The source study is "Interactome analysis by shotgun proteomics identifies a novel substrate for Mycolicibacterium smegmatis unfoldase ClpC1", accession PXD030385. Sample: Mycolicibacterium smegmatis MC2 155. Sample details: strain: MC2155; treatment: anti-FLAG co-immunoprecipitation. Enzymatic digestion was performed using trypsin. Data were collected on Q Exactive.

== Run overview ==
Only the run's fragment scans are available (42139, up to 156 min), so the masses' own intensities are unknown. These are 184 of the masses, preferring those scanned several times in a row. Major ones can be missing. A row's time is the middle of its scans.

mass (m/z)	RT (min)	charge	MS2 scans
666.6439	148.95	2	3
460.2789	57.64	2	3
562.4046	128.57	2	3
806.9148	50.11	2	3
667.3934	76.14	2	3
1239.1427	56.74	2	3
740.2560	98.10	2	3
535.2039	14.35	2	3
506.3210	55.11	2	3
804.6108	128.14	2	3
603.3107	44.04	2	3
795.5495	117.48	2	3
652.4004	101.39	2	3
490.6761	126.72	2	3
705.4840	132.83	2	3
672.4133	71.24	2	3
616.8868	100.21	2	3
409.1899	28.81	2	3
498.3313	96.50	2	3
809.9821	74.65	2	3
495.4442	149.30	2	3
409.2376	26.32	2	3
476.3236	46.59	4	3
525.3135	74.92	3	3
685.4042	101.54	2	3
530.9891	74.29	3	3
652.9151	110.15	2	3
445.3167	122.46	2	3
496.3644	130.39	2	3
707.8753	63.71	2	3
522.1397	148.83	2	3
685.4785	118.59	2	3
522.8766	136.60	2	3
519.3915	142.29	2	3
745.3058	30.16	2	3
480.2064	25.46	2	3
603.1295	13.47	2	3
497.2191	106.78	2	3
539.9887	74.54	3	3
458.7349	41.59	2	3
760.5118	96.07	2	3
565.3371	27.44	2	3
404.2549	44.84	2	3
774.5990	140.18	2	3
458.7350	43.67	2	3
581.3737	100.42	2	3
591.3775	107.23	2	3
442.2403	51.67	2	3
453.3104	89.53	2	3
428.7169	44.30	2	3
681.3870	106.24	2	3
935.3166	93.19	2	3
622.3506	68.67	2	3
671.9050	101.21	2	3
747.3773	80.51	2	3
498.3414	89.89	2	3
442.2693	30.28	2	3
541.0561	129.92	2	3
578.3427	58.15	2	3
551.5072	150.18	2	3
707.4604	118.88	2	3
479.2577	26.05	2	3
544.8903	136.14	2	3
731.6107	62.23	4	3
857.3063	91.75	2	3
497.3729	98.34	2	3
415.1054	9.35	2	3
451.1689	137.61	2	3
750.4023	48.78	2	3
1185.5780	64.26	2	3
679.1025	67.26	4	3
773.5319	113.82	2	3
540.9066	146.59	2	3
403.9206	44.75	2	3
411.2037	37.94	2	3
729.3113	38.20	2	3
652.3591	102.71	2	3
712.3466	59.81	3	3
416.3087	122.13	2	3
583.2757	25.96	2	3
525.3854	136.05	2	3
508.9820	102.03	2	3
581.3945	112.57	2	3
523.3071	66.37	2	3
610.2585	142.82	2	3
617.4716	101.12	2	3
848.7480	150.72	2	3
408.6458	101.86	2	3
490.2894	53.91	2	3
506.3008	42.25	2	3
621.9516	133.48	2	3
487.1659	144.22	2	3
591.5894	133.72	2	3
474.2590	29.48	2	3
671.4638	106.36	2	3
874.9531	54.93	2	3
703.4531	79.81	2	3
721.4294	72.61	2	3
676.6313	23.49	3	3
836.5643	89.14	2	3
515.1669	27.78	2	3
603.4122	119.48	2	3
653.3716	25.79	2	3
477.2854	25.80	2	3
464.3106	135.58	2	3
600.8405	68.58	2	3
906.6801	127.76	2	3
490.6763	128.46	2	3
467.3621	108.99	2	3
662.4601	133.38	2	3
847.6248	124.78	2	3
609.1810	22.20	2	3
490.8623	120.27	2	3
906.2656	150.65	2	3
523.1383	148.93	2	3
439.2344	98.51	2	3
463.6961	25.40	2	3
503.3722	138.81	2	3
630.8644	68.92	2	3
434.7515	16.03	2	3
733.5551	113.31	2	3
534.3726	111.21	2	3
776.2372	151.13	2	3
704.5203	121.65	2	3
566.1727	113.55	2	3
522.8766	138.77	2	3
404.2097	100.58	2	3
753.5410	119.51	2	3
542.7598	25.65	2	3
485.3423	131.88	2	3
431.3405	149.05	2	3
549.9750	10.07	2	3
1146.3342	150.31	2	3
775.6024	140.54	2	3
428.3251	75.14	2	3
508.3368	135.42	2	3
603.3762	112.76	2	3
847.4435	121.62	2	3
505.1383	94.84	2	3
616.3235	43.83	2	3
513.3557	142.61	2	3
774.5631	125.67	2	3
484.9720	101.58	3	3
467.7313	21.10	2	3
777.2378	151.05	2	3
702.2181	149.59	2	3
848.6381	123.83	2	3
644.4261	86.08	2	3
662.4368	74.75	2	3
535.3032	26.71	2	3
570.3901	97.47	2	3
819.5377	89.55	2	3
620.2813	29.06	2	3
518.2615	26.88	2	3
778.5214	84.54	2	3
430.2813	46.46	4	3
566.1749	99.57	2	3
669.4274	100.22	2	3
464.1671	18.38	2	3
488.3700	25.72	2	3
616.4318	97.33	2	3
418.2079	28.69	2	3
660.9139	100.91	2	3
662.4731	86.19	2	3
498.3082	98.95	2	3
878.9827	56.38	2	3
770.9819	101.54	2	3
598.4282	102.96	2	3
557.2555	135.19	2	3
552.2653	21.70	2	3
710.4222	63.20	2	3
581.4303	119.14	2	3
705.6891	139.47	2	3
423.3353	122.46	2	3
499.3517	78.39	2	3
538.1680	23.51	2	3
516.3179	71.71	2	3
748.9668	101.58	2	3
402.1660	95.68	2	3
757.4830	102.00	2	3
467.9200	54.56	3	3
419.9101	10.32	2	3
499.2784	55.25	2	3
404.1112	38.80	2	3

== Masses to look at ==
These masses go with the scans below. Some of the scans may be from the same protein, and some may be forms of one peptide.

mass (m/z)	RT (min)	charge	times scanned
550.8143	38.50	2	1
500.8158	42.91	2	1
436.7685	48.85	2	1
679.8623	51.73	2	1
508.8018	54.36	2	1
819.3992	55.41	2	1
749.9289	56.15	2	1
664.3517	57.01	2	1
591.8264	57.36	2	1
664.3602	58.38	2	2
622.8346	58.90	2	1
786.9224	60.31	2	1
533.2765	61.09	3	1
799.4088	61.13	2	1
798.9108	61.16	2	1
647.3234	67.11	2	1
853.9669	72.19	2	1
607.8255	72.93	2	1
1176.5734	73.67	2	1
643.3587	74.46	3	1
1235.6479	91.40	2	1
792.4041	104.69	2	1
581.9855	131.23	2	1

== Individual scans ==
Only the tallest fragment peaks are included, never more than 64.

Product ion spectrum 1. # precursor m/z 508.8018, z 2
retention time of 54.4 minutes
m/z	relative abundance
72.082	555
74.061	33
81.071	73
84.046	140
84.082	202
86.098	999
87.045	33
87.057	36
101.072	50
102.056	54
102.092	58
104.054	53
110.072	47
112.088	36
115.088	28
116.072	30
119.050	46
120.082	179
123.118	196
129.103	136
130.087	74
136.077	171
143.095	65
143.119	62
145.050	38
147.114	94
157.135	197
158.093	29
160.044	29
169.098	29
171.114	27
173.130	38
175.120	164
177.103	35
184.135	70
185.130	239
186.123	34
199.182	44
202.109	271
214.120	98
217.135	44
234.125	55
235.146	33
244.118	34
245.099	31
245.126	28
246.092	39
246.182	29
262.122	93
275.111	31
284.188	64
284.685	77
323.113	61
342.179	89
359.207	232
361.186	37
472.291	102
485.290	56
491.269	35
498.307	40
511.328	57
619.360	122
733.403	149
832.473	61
Explained peaks:
* 72.082 = immonium V
* 86.098 = immonium L/I
* 87.057 = immonium N
* 112.088 = immonium R-NH3
* 120.082 = immonium F
* 143.119 = int AV-CO
* 157.135 = a2
* 158.093 = y1-NH3
* 171.114 = int AV
* 175.120 = y1
* 185.130 = b2
* 186.123 = int VN-CO
* 214.120 = int VN
* 234.125 = int NF-CO
* 245.126 = y2-NH3
* 262.122 = int NF
* 342.179 = y3-NH3
* 359.207 = y3
* 361.186 = int VNF
* 472.291 = y4
* 619.360 = y5
* 733.403 = y6
* 832.473 = y7
Likeliest peptide: LAVNFIPSR - very strong

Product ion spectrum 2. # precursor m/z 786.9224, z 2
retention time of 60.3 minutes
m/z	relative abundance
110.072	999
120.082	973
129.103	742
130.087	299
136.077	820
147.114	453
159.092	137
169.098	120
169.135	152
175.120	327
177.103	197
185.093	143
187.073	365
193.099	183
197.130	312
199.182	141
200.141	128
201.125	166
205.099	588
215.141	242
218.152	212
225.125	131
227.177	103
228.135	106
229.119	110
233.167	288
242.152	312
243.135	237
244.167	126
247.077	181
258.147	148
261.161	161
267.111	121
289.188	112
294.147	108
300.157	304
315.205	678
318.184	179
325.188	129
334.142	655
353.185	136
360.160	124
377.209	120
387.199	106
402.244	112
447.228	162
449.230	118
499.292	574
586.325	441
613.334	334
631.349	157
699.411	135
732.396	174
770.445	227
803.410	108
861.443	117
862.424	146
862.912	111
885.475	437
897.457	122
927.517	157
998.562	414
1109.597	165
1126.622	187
Explained peaks:
* 120.082 = immonium F
* 129.103 = y1-H2O
* 130.087 = y1-NH3
* 147.114 = y1
* 169.098 = int PA
* 177.103 = a2
* 185.093 = int SP
* 187.073 = int GE
* 200.141 = y2-H2O
* 201.125 = y2-NH3
* 205.099 = b2
* 215.141 = int EL-CO
* 218.152 = y2
* 225.125 = int EL-H2O
* 229.119 = int LD
* 242.152 = int LQ
* 243.135 = int EL
* 300.157 = int GEL
* 315.205 = y3
* 334.142 = b3
* 353.185 = int PSPA
* 447.228 = b4
* 499.292 = y5
* 586.325 = y6
* 699.411 = y7
* 770.445 = y8
* 885.475 = y9
* 998.562 = y10
* 1109.597 = y11-NH3
* 1126.622 = y11
Likeliest peptide: FGELQLDALSPSPAK - very strong

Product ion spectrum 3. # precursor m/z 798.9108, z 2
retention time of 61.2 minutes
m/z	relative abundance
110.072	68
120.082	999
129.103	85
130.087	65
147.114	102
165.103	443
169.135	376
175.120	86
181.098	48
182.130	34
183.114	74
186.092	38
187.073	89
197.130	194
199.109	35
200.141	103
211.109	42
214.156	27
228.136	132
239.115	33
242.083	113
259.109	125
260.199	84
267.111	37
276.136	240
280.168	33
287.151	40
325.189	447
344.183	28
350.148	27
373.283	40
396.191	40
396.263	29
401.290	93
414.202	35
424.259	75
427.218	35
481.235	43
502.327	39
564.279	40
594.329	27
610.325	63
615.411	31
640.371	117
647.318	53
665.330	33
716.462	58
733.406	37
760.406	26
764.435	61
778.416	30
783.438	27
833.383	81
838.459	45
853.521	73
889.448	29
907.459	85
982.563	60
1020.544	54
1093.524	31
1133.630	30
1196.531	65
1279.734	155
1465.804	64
Explained peaks:
* 120.082 = immonium F
* 175.120 = y1
* 287.151 = b2-NH3
* 401.290 = y3
* 647.318 = y11^2
* 764.435 = y6
* 833.383 = b7
* 1196.531 = b10
Likeliest peptide: FRDGELDTFDLLR - strong

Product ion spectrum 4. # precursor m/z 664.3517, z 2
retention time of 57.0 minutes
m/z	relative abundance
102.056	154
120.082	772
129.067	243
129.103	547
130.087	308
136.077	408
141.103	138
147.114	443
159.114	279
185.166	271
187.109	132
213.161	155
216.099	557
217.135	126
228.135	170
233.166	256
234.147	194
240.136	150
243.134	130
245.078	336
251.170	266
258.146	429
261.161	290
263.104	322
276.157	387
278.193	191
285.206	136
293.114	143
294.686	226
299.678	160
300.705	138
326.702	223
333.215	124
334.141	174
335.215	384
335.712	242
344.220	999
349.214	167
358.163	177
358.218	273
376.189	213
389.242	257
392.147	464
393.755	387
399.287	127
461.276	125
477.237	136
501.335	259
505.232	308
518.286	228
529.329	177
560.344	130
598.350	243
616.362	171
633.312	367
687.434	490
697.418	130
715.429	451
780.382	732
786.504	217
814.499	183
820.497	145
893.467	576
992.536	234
Explained peaks:
* 102.056 = immonium E
* 120.082 = immonium F
* 129.103 = y1-H2O
* 130.087 = y1-NH3
* 136.077 = immonium Y
* 147.114 = y1
* 216.099 = b2
* 234.147 = y2
* 333.215 = y3
* 461.276 = y4
* 560.344 = y5
* 820.497 = y7
Likeliest peptide: TNYEFLVQVSK - very strong

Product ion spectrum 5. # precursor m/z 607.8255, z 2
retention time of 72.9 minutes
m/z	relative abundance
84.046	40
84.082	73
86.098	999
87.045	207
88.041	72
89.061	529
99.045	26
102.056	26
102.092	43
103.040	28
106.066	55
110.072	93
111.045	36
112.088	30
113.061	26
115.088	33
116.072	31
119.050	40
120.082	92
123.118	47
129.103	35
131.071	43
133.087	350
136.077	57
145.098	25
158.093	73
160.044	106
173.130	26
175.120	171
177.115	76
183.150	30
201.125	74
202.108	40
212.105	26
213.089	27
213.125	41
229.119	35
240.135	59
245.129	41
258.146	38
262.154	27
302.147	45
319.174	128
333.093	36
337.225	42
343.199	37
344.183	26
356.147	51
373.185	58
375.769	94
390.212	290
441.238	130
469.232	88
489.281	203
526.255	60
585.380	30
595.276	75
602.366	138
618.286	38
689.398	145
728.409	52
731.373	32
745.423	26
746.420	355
Explained peaks:
* 88.041 = immonium D
* 112.088 = immonium R-NH3
* 158.093 = y1-NH3
* 175.120 = y1
* 245.129 = y2-NH3
* 262.154 = y2
* 356.147 = b3
* 373.185 = y4-NH3
* 390.212 = y4
* 526.255 = b5
* 689.398 = y7
Likeliest peptide: (+42.01)-DTPVAVVTGASR - very weak

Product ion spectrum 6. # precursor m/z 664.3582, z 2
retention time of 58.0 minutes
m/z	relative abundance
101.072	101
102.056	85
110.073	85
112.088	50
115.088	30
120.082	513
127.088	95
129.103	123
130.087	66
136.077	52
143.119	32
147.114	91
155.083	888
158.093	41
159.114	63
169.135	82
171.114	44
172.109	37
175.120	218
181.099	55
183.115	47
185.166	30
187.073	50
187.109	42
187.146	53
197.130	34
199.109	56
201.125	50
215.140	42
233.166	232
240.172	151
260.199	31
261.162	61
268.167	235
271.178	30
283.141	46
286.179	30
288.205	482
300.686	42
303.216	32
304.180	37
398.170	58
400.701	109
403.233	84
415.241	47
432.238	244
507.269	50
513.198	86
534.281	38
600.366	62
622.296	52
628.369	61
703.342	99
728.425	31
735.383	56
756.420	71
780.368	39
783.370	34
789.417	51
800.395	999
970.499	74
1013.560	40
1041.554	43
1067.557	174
Explained peaks:
* 101.072 = immonium Q
* 112.088 = immonium R-NH3
* 120.082 = immonium F
* 127.088 = int PG-CO
* 143.119 = int GI-CO
* 155.083 = int PG
* 158.093 = y1-NH3
* 171.114 = int GI
* 175.120 = y1
* 233.166 = a2
* 261.162 = b2
* 268.167 = int LPG
* 271.178 = y2-NH3
* 283.141 = int PGQ
* 288.205 = y2
* 398.170 = int PGQD
* 400.701 = y7^2
* 403.233 = y3
* 415.241 = b4
* 513.198 = int PGQDD
* 534.281 = y10^2
* 703.342 = y6
* 783.370 = y7-NH3
* 800.395 = y7
* 970.499 = y9
* 1067.557 = y10
Likeliest peptide: FLPGIPGQDDLR - very strong

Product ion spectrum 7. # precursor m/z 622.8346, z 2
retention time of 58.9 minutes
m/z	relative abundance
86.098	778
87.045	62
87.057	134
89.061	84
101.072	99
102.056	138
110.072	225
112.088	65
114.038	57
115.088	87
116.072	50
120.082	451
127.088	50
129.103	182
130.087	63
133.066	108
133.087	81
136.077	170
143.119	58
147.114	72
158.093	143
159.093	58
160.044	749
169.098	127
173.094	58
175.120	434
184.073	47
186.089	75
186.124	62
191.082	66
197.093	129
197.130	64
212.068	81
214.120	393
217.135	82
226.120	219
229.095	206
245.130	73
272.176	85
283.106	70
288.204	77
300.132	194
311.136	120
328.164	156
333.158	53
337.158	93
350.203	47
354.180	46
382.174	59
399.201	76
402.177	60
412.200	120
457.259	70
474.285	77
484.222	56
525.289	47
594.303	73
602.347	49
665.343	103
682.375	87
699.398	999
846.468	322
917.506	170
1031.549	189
Explained peaks:
* 86.098 = immonium L/I
* 87.057 = immonium N
* 101.072 = immonium Q
* 112.088 = immonium R-NH3
* 120.082 = immonium F
* 158.093 = y1-NH3
* 159.093 = immonium W
* 175.120 = y1
* 186.089 = int NA
* 186.124 = a2
* 197.093 = b2-NH3
* 214.120 = b2
* 217.135 = int FP-CO
* 226.120 = int PQ
* 229.095 = int NN
* 245.130 = int FP
* 288.204 = y2
* 300.132 = int NNA
* 311.136 = b3-NH3
* 328.164 = b3
* 333.158 = int NAF
* 350.203 = y5^2
* 382.174 = b4-NH3
* 399.201 = b4
* 412.200 = int PQW
* 457.259 = y3-NH3
* 474.285 = y3
* 525.289 = int PQWL
* 602.347 = y4
* 682.375 = y5-NH3
* 699.398 = y5
* 846.468 = y6
* 917.506 = y7
* 1031.549 = y8
Likeliest peptide: VNNAFPQWLR - very strong

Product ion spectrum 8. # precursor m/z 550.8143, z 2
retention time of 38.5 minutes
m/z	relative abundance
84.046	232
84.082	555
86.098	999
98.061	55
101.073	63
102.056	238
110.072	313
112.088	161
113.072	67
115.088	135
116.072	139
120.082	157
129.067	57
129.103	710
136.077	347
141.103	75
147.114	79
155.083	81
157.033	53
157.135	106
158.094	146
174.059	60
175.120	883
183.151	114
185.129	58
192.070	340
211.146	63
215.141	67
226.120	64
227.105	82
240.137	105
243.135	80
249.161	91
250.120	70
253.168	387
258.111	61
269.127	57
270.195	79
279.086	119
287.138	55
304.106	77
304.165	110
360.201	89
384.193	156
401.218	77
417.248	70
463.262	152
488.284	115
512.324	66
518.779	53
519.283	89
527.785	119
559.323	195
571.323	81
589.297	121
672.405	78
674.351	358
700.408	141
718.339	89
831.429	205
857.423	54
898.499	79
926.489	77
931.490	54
Explained peaks:
* 84.046 = immonium E-H2O
* 86.098 = immonium L/I
* 102.056 = immonium E
* 112.088 = immonium R-NH3
* 158.094 = y1-NH3
* 175.120 = y1
* 253.168 = b2-NH3
* 270.195 = b2
* 287.138 = y2-NH3
* 304.165 = y2
* 384.193 = y3-NH3
* 401.218 = y3
* 512.324 = b4
* 589.297 = y5
* 700.408 = b6
* 718.339 = y6
* 831.429 = y7
* 926.489 = b8
Likeliest peptide: LRLETSPER - strong

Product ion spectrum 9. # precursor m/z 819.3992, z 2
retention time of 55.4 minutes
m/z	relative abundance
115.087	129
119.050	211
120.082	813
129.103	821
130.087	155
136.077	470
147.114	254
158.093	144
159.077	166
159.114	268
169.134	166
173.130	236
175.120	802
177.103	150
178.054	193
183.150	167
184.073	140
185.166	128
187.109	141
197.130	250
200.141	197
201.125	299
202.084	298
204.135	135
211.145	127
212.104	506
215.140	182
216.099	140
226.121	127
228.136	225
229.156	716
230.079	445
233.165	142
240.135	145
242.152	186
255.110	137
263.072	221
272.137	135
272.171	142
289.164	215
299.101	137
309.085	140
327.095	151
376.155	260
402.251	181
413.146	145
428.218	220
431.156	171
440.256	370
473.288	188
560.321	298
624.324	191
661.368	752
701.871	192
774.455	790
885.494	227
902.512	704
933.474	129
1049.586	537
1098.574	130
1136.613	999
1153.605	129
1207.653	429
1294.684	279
Explained peaks:
* 120.082 = immonium F
* 158.093 = y1-NH3
* 159.077 = int SA
* 175.120 = y1
* 197.130 = int LT-H2O
* 200.141 = int LN-CO
* 202.084 = a2
* 215.140 = int LT
* 228.136 = int LN
* 230.079 = b2
* 242.152 = int QL
* 272.137 = y2-NH3
* 289.164 = y2
* 327.095 = b3-NH3
* 402.251 = y3
* 413.146 = b4-H2O
* 431.156 = b4
* 473.288 = y4
* 560.321 = y5
* 661.368 = y6
* 774.455 = y7
* 885.494 = y8-NH3
* 902.512 = y8
* 1049.586 = y9
* 1136.613 = y10
* 1207.653 = y11
* 1294.684 = y12
Likeliest peptide: NDNSASFQLTSALNR - strong

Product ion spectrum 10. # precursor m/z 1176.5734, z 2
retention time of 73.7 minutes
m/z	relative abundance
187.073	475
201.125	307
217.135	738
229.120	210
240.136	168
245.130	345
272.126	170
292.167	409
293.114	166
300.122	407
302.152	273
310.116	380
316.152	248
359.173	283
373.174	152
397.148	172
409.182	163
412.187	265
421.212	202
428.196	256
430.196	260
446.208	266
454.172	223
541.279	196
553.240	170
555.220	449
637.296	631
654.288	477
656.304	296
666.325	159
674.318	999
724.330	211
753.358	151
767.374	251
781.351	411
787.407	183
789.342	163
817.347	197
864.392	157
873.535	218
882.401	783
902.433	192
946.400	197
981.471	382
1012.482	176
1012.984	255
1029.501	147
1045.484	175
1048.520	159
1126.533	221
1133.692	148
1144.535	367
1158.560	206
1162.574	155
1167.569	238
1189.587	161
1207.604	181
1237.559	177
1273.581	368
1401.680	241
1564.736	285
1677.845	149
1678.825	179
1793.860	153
Explained peaks: none made
Likeliest peptide: unassigned

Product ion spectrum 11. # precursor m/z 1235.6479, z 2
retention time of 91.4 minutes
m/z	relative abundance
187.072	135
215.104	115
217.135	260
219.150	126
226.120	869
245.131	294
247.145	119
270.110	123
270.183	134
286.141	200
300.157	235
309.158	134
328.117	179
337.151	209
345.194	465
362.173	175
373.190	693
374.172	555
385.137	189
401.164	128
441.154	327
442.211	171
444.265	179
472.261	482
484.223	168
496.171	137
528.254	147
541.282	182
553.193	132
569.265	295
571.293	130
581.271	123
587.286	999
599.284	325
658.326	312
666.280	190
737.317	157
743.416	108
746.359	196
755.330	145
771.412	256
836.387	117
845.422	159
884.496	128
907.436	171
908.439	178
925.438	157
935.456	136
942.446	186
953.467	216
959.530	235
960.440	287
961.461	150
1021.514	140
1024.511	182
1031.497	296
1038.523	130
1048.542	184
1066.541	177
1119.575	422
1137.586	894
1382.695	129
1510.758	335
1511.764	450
Explained peaks:
* 270.183 = b3
* 935.456 = b10-H2O
* 953.467 = b10
* 959.530 = y10
* 1048.542 = b11-H2O
* 1066.541 = b11
* 1119.575 = b12-H2O
* 1137.586 = b12
* 1510.758 = b15
* 1511.764 = b15 isotope
Likeliest peptide: LVGLGEGPDDLAPFEPGAFVDALLG isolated at M+1 - weak

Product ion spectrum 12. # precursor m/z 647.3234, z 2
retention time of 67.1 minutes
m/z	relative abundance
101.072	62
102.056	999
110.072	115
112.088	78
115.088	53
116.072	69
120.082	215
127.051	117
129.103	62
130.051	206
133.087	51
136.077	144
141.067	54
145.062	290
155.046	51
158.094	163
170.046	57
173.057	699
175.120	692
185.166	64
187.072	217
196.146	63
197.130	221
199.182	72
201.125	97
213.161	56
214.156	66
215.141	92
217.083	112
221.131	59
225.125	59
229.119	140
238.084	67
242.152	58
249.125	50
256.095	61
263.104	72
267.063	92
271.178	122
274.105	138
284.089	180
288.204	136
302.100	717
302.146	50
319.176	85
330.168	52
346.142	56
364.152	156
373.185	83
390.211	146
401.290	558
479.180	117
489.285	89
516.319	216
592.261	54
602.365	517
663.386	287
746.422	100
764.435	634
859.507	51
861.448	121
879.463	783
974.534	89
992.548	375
Compared with scan 3, the neutral mass is about 303.17 Da lighter. Recurring here: scan 3's y1, y3 and y6.
Explained peaks:
* 102.056 = immonium E
* 112.088 = immonium R-NH3
* 120.082 = immonium F
* 145.062 = a2
* 155.046 = b2-H2O
* 158.094 = y1-NH3
* 173.057 = b2
* 175.120 = y1
* 187.072 = int GE
* 201.125 = int LD-CO
* 217.083 = int DT
* 221.131 = int TF-CO
* 229.119 = int LD
* 249.125 = int TF
* 263.104 = int FD
* 271.178 = y2-NH3
* 274.105 = a3
* 284.089 = b3-H2O
* 288.204 = y2
* 302.100 = b3
* 330.168 = int LDT
* 346.142 = int DTF-H2O
* 364.152 = int DTF
* 401.290 = y3
* 479.180 = int DTFD
* 516.319 = y4
* 663.386 = y5
* 746.422 = y6-H2O
* 764.435 = y6
* 861.448 = y7-H2O
* 879.463 = y7
* 974.534 = y8-H2O
* 992.548 = y8
Likeliest peptide: DGELDTFDLLR - very strong

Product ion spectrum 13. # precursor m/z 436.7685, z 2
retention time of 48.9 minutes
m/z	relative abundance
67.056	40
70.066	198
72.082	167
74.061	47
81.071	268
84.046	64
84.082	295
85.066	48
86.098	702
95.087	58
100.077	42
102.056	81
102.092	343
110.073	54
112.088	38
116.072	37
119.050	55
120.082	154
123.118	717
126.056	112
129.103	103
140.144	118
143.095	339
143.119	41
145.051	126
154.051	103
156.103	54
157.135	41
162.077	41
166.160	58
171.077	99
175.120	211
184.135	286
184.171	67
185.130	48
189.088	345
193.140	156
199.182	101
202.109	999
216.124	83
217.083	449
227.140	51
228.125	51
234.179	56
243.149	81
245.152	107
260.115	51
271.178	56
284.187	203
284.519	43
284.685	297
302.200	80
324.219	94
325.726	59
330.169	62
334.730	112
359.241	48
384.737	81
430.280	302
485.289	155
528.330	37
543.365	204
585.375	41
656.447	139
Explained peaks:
* 84.046 = immonium E-H2O
* 86.098 = immonium L/I
* 102.056 = immonium E
* 112.088 = immonium R-NH3
* 175.120 = y1
* 189.088 = a2
* 217.083 = b2
* 271.178 = y2-NH3
* 330.169 = b3
* 359.241 = y3
* 384.737 = y7-NH3^2
* 430.280 = y4
* 543.365 = y5
* 656.447 = y6
Likeliest peptide: SELIAAIR - very strong

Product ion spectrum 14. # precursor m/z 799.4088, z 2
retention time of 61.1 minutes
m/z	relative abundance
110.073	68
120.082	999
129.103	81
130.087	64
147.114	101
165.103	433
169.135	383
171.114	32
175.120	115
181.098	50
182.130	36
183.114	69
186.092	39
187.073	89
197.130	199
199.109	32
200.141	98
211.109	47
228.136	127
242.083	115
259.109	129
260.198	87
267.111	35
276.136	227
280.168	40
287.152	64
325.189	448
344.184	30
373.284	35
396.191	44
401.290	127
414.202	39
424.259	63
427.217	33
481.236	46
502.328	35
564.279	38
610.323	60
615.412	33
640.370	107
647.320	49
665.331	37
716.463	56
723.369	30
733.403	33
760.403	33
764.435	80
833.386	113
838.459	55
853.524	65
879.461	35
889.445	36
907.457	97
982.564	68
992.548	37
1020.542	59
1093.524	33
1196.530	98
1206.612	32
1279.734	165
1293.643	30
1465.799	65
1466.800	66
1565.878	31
Explained peaks:
* 120.082 = immonium F
* 175.120 = y1
* 287.152 = b2-NH3
* 401.290 = y3
* 647.320 = y11^2
* 764.435 = y6
* 833.386 = b7
* 879.461 = y7
* 992.548 = y8
* 1196.530 = b10
* 1293.643 = y11
Likeliest peptide: FRDGELDTFDLLR isolated at M+1 - weak

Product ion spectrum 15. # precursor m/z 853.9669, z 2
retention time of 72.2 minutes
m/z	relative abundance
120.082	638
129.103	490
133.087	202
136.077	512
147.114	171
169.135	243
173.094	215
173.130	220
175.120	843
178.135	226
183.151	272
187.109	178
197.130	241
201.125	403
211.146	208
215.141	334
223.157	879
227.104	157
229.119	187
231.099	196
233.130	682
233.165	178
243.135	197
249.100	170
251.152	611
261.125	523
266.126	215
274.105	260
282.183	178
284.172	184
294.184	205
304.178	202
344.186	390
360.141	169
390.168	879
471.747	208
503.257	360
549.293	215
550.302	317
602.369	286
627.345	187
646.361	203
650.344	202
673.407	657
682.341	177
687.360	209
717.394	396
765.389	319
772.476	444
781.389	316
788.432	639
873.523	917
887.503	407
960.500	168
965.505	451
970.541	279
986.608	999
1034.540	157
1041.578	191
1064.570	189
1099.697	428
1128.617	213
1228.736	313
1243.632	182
Explained peaks:
* 136.077 = immonium Y
* 175.120 = y1
* 390.168 = int PYE
* 503.257 = int PYEI
* 602.369 = y5
* 673.407 = y6
* 772.476 = y7
* 873.523 = y8
* 986.608 = y9
* 1034.540 = b9
* 1099.697 = y10
* 1228.736 = y11
Likeliest peptide: MSPYEILTVASLVQR - very strong

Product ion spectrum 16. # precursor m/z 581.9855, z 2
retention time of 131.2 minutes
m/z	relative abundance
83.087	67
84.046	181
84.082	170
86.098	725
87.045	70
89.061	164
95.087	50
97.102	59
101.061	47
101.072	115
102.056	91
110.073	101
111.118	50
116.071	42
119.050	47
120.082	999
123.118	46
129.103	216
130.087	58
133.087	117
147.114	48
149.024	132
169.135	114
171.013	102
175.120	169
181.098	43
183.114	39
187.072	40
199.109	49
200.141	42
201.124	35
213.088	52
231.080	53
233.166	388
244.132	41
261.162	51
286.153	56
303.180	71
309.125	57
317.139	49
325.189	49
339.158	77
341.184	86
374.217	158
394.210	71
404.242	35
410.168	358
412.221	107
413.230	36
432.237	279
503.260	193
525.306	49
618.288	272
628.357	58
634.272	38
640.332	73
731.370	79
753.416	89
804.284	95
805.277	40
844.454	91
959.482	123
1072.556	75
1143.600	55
Explained peaks: none made
Likeliest peptide: no confident match
A peptide near this m/z would explain some peaks: FLPDKAIDLIDEAGAR, charge 3, m/z 581.98; its peaks: y1 175.120, y3 303.180, y4 374.217, y5 503.260, y6 618.288, y7 731.370, y8 844.454, y9 959.482, y11 1143.600

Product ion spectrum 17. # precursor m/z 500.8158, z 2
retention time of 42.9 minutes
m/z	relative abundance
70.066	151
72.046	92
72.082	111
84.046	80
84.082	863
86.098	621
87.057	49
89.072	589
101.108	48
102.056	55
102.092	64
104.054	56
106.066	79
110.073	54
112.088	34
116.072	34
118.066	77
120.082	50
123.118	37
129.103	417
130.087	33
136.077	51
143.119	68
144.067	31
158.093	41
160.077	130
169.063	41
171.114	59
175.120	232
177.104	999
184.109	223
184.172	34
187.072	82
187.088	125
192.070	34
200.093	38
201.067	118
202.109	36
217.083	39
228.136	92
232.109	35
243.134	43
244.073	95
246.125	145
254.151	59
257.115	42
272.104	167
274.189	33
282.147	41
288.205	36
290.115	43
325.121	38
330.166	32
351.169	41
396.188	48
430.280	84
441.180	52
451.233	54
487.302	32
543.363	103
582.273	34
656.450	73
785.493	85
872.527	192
Compared with scan 13, the neutral mass is about 128.09 Da heavier. Shared peaks include that scan's y1, y4, y5 and y6.
Explained peaks:
* 84.046 = immonium E-H2O
* 84.082 = immonium K-NH3
* 86.098 = immonium L/I
* 101.108 = a1
* 102.056 = immonium E
* 112.088 = immonium R-NH3
* 158.093 = y1-NH3
* 175.120 = y1
* 288.205 = y2
* 430.280 = y4
* 543.363 = y5
* 656.450 = y6
* 785.493 = y7
* 872.527 = y8
Likeliest peptide: KSELIAAIR - very strong

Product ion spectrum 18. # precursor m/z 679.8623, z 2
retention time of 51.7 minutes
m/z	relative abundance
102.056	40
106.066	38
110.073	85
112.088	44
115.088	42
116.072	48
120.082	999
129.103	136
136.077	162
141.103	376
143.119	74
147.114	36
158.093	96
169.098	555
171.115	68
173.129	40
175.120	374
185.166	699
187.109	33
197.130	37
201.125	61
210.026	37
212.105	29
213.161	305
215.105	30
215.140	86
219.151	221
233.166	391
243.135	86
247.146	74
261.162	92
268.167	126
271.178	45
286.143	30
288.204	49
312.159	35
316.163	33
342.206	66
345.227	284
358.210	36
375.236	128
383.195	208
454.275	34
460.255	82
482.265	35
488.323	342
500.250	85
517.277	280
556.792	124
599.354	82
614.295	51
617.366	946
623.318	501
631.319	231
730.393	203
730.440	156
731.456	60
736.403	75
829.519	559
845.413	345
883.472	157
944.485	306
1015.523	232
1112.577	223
Explained peaks:
* 112.088 = immonium R-NH3
* 120.082 = immonium F
* 158.093 = y1-NH3
* 175.120 = y1
* 219.151 = a2
* 247.146 = b2
* 268.167 = int PAV
* 286.143 = int AVD
* 316.163 = y6^2
* 383.195 = int PAVD
* 482.265 = int PAVDV
* 500.250 = y5-NH3
* 517.277 = y5
* 556.792 = y11^2
* 614.295 = y6-NH3
* 631.319 = y6
* 730.393 = y7
* 845.413 = y8
* 944.485 = y9
* 1015.523 = y10
* 1112.577 = y11
Likeliest peptide: VFPAVDVNPSGTR - very strong

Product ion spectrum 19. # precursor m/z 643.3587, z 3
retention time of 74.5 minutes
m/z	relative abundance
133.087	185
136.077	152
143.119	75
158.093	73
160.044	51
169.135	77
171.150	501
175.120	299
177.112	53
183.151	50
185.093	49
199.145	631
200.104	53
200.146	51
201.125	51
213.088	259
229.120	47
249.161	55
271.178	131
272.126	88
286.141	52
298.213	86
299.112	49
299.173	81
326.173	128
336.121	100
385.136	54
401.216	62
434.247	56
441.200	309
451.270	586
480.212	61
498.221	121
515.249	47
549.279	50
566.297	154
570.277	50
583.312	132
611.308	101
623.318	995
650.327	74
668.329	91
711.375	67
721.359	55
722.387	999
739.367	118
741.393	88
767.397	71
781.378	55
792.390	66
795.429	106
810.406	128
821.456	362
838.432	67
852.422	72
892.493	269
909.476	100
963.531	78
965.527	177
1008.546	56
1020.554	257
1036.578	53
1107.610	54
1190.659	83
Explained peaks:
* 136.077 = immonium Y
* 158.093 = y1-NH3
* 171.150 = a2
* 175.120 = y1
* 185.093 = int PD-CO
* 199.145 = b2
* 200.104 = int GAA
* 200.146 = b2 isotope
* 201.125 = int DL-CO
* 213.088 = int PD
* 229.120 = int DL
* 271.178 = y2-NH3
* 272.126 = int VGD
* 286.141 = int LDG
* 298.213 = b3
* 299.173 = int GLGA
* 326.173 = int PDL
* 336.121 = int GDY
* 434.247 = y3-NH3
* 441.200 = int PDLD
* 451.270 = y3
* 498.221 = int PDLDG
* 566.297 = y4
* 611.308 = int PDLDGL
* 623.318 = y5
* 722.387 = y6
* 767.397 = y15^2
* 795.429 = b8
* 821.456 = y7
* 892.493 = y8
* 963.531 = y9
* 965.527 = b10
* 1020.554 = y10
* 1036.578 = b11
* 1107.610 = b12
* 1190.659 = y12
Likeliest peptide: VVVPDLDGLGAAVVGDYLR - very strong

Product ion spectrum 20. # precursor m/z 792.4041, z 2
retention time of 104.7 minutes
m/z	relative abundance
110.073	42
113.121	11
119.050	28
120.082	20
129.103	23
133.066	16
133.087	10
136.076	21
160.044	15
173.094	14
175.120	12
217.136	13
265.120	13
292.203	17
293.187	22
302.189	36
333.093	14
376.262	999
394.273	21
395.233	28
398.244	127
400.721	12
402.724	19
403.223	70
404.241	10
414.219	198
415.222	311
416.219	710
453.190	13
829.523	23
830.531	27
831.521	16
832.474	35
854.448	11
Explained peaks: none made
Likeliest peptide: not identified

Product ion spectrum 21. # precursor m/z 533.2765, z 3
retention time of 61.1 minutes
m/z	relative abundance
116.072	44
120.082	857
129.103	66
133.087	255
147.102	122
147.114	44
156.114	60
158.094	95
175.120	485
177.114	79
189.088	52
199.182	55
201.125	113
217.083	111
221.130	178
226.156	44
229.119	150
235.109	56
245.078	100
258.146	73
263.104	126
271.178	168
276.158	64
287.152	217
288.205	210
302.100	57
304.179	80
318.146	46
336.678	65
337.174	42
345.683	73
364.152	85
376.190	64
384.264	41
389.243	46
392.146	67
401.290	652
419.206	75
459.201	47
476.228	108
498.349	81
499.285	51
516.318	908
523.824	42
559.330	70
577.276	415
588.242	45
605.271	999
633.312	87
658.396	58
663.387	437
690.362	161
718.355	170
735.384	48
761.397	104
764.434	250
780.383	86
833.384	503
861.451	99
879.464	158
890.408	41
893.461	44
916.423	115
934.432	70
Explained peaks:
* 120.082 = immonium F
* 158.094 = y1-NH3
* 175.120 = y1
* 189.088 = int DT-CO
* 201.125 = int LD-CO
* 217.083 = int DT
* 229.119 = int LD
* 235.109 = int FD-CO
* 263.104 = int FD
* 271.178 = y2-NH3
* 287.152 = b2-NH3
* 288.205 = y2
* 302.100 = int DGE
* 304.179 = b2
* 364.152 = int DTF
* 376.190 = int FDL
* 384.264 = y3-NH3
* 401.290 = y3
* 419.206 = b3
* 459.201 = b4-NH3
* 476.228 = b4
* 516.318 = y4
* 577.276 = a5
* 588.242 = b5-NH3
* 605.271 = b5
* 663.387 = y5
* 690.362 = a6
* 718.355 = b6
* 764.434 = y6
* 833.384 = b7
* 861.451 = y7-H2O
* 879.464 = y7
* 916.423 = b8-H2O
* 934.432 = b8
Likeliest peptide: FRDGELDTFDLLR isolated at M+1 - very strong

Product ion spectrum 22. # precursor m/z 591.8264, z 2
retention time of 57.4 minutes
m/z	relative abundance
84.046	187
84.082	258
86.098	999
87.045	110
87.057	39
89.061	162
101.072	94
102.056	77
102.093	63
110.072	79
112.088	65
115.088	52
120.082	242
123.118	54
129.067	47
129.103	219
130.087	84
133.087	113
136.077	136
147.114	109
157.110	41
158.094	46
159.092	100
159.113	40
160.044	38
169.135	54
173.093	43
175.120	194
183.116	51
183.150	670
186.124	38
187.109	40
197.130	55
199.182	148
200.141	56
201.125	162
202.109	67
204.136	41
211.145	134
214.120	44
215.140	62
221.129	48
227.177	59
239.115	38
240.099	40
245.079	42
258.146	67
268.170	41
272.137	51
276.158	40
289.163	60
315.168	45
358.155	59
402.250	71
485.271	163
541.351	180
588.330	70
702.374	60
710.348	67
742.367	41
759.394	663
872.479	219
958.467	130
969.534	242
Explained peaks:
* 86.098 = immonium L/I
* 87.057 = a2
* 112.088 = immonium R-NH3
* 157.110 = y1-H2O
* 158.094 = y1-NH3
* 159.092 = immonium W
* 175.120 = y1
* 186.124 = a3
* 214.120 = b3
* 268.170 = int PIG
* 272.137 = y2-NH3
* 289.163 = y2
* 358.155 = int GNW
* 402.250 = y3
* 485.271 = y8^2
* 588.330 = y4
* 702.374 = y5
* 742.367 = y6-NH3
* 759.394 = y6
* 872.479 = y7
* 969.534 = y8
Likeliest peptide: GGVPIGNWLNR - very strong

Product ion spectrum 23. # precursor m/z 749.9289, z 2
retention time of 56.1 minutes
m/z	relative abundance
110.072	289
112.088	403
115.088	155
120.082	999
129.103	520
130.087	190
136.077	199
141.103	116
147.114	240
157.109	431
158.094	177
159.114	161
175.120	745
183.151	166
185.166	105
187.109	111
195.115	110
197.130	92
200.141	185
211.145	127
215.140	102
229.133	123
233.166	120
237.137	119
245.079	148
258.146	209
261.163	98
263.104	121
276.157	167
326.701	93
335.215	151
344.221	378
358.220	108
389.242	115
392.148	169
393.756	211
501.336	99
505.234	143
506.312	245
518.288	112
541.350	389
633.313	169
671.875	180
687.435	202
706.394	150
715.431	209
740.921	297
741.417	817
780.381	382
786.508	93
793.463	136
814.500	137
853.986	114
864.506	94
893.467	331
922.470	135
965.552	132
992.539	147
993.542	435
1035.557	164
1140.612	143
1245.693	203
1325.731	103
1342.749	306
Explained peaks:
* 112.088 = immonium R-NH3
* 120.082 = immonium F
* 157.109 = y1-H2O
* 158.094 = y1-NH3
* 175.120 = y1
* 229.133 = y2-NH3
* 237.137 = b2-NH3
* 506.312 = y4
* 671.875 = y12^2
* 706.394 = y6
* 740.921 = precursor-H2O^2
* 741.417 = precursor-NH3^2
* 793.463 = b7
* 864.506 = b8
* 922.470 = y8
* 965.552 = a9
* 993.542 = b9
* 1035.557 = y9
* 1140.612 = b10
* 1245.693 = y11
* 1325.731 = y12-NH3
* 1342.749 = y12
Likeliest peptide: RPPILSEAEFLAR - very strong

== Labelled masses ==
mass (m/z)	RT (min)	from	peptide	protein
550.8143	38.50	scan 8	LRLETSPER	rho
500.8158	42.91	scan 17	KSELIAAIR	rho
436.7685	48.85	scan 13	SELIAAIR	rho
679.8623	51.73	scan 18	VFPAVDVNPSGTR	rho
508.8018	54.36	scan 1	LAVNFIPSR	mps1
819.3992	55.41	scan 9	NDNSASFQLTSALNR	MSMEG_1959
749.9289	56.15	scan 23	RPPILSEAEFLAR	rne
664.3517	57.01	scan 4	TNYEFLVQVSK	rho
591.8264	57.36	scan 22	GGVPIGNWLNR	MSMEG_1959
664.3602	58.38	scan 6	FLPGIPGQDDLR	sppA
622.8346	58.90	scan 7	VNNAFPQWLR	Monooxygenase (A0QR91)
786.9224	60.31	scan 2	FGELQLDALSPSPAK	von Willebrand factor type A (I7FKG6)
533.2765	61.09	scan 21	FRDGELDTFDLLR isolated at M+1	N-methylhydantoinase (I7GB01)
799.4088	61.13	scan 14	FRDGELDTFDLLR isolated at M+1 (uncertain)	N-methylhydantoinase (I7GB01), if the peptide is right
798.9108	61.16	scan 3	FRDGELDTFDLLR	N-methylhydantoinase (I7GB01)
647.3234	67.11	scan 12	DGELDTFDLLR	N-methylhydantoinase (I7GB01)
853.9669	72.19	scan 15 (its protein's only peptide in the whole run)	MSPYEILTVASLVQR	mltG (rests on one peptide)
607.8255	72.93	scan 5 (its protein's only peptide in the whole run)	(+42.01)-DTPVAVVTGASR (only a guess)	Short-chain dehydrogenase/reductase SDR (I7G9W8), if the peptide is right (rests on one peptide)
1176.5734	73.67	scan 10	unassigned	-
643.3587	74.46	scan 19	VVVPDLDGLGAAVVGDYLR	von Willebrand factor type A (I7FKG6)
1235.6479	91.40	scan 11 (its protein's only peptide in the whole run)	LVGLGEGPDDLAPFEPGAFVDALLG isolated at M+1 (uncertain)	ftsY, if the peptide is right (rests on one peptide)
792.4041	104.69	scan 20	unassigned	-
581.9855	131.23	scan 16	unassigned	-

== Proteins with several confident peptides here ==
- Scans 2 and 19: 2 peptides of von Willebrand factor type A (MSMEI_5359, I7FKG6). These scans cover residues 119-133 and 644-662 of its 666 residues.
- Scans 3, 12 and 21: 2 peptides of N-methylhydantoinase (MSMEI_3878, I7GB01). These scans cover residues 610-622 of its 656 residues. Scan 14 may belong here too.
- Scans 4, 8, 13, 17 and 18: 5 peptides of Transcription termination factor Rho (rho, I7G6F1). These scans cover residues 81-89, 406-414, 612-624 and 666-676 of its 685 residues.
- Scans 9 and 22: 2 peptides of UPF0182 protein MSMEG_1959/MSMEI_1915 (MSMEG_1959, A0QTT7). These scans cover residues 535-545 and 757-771 of its 1003 residues.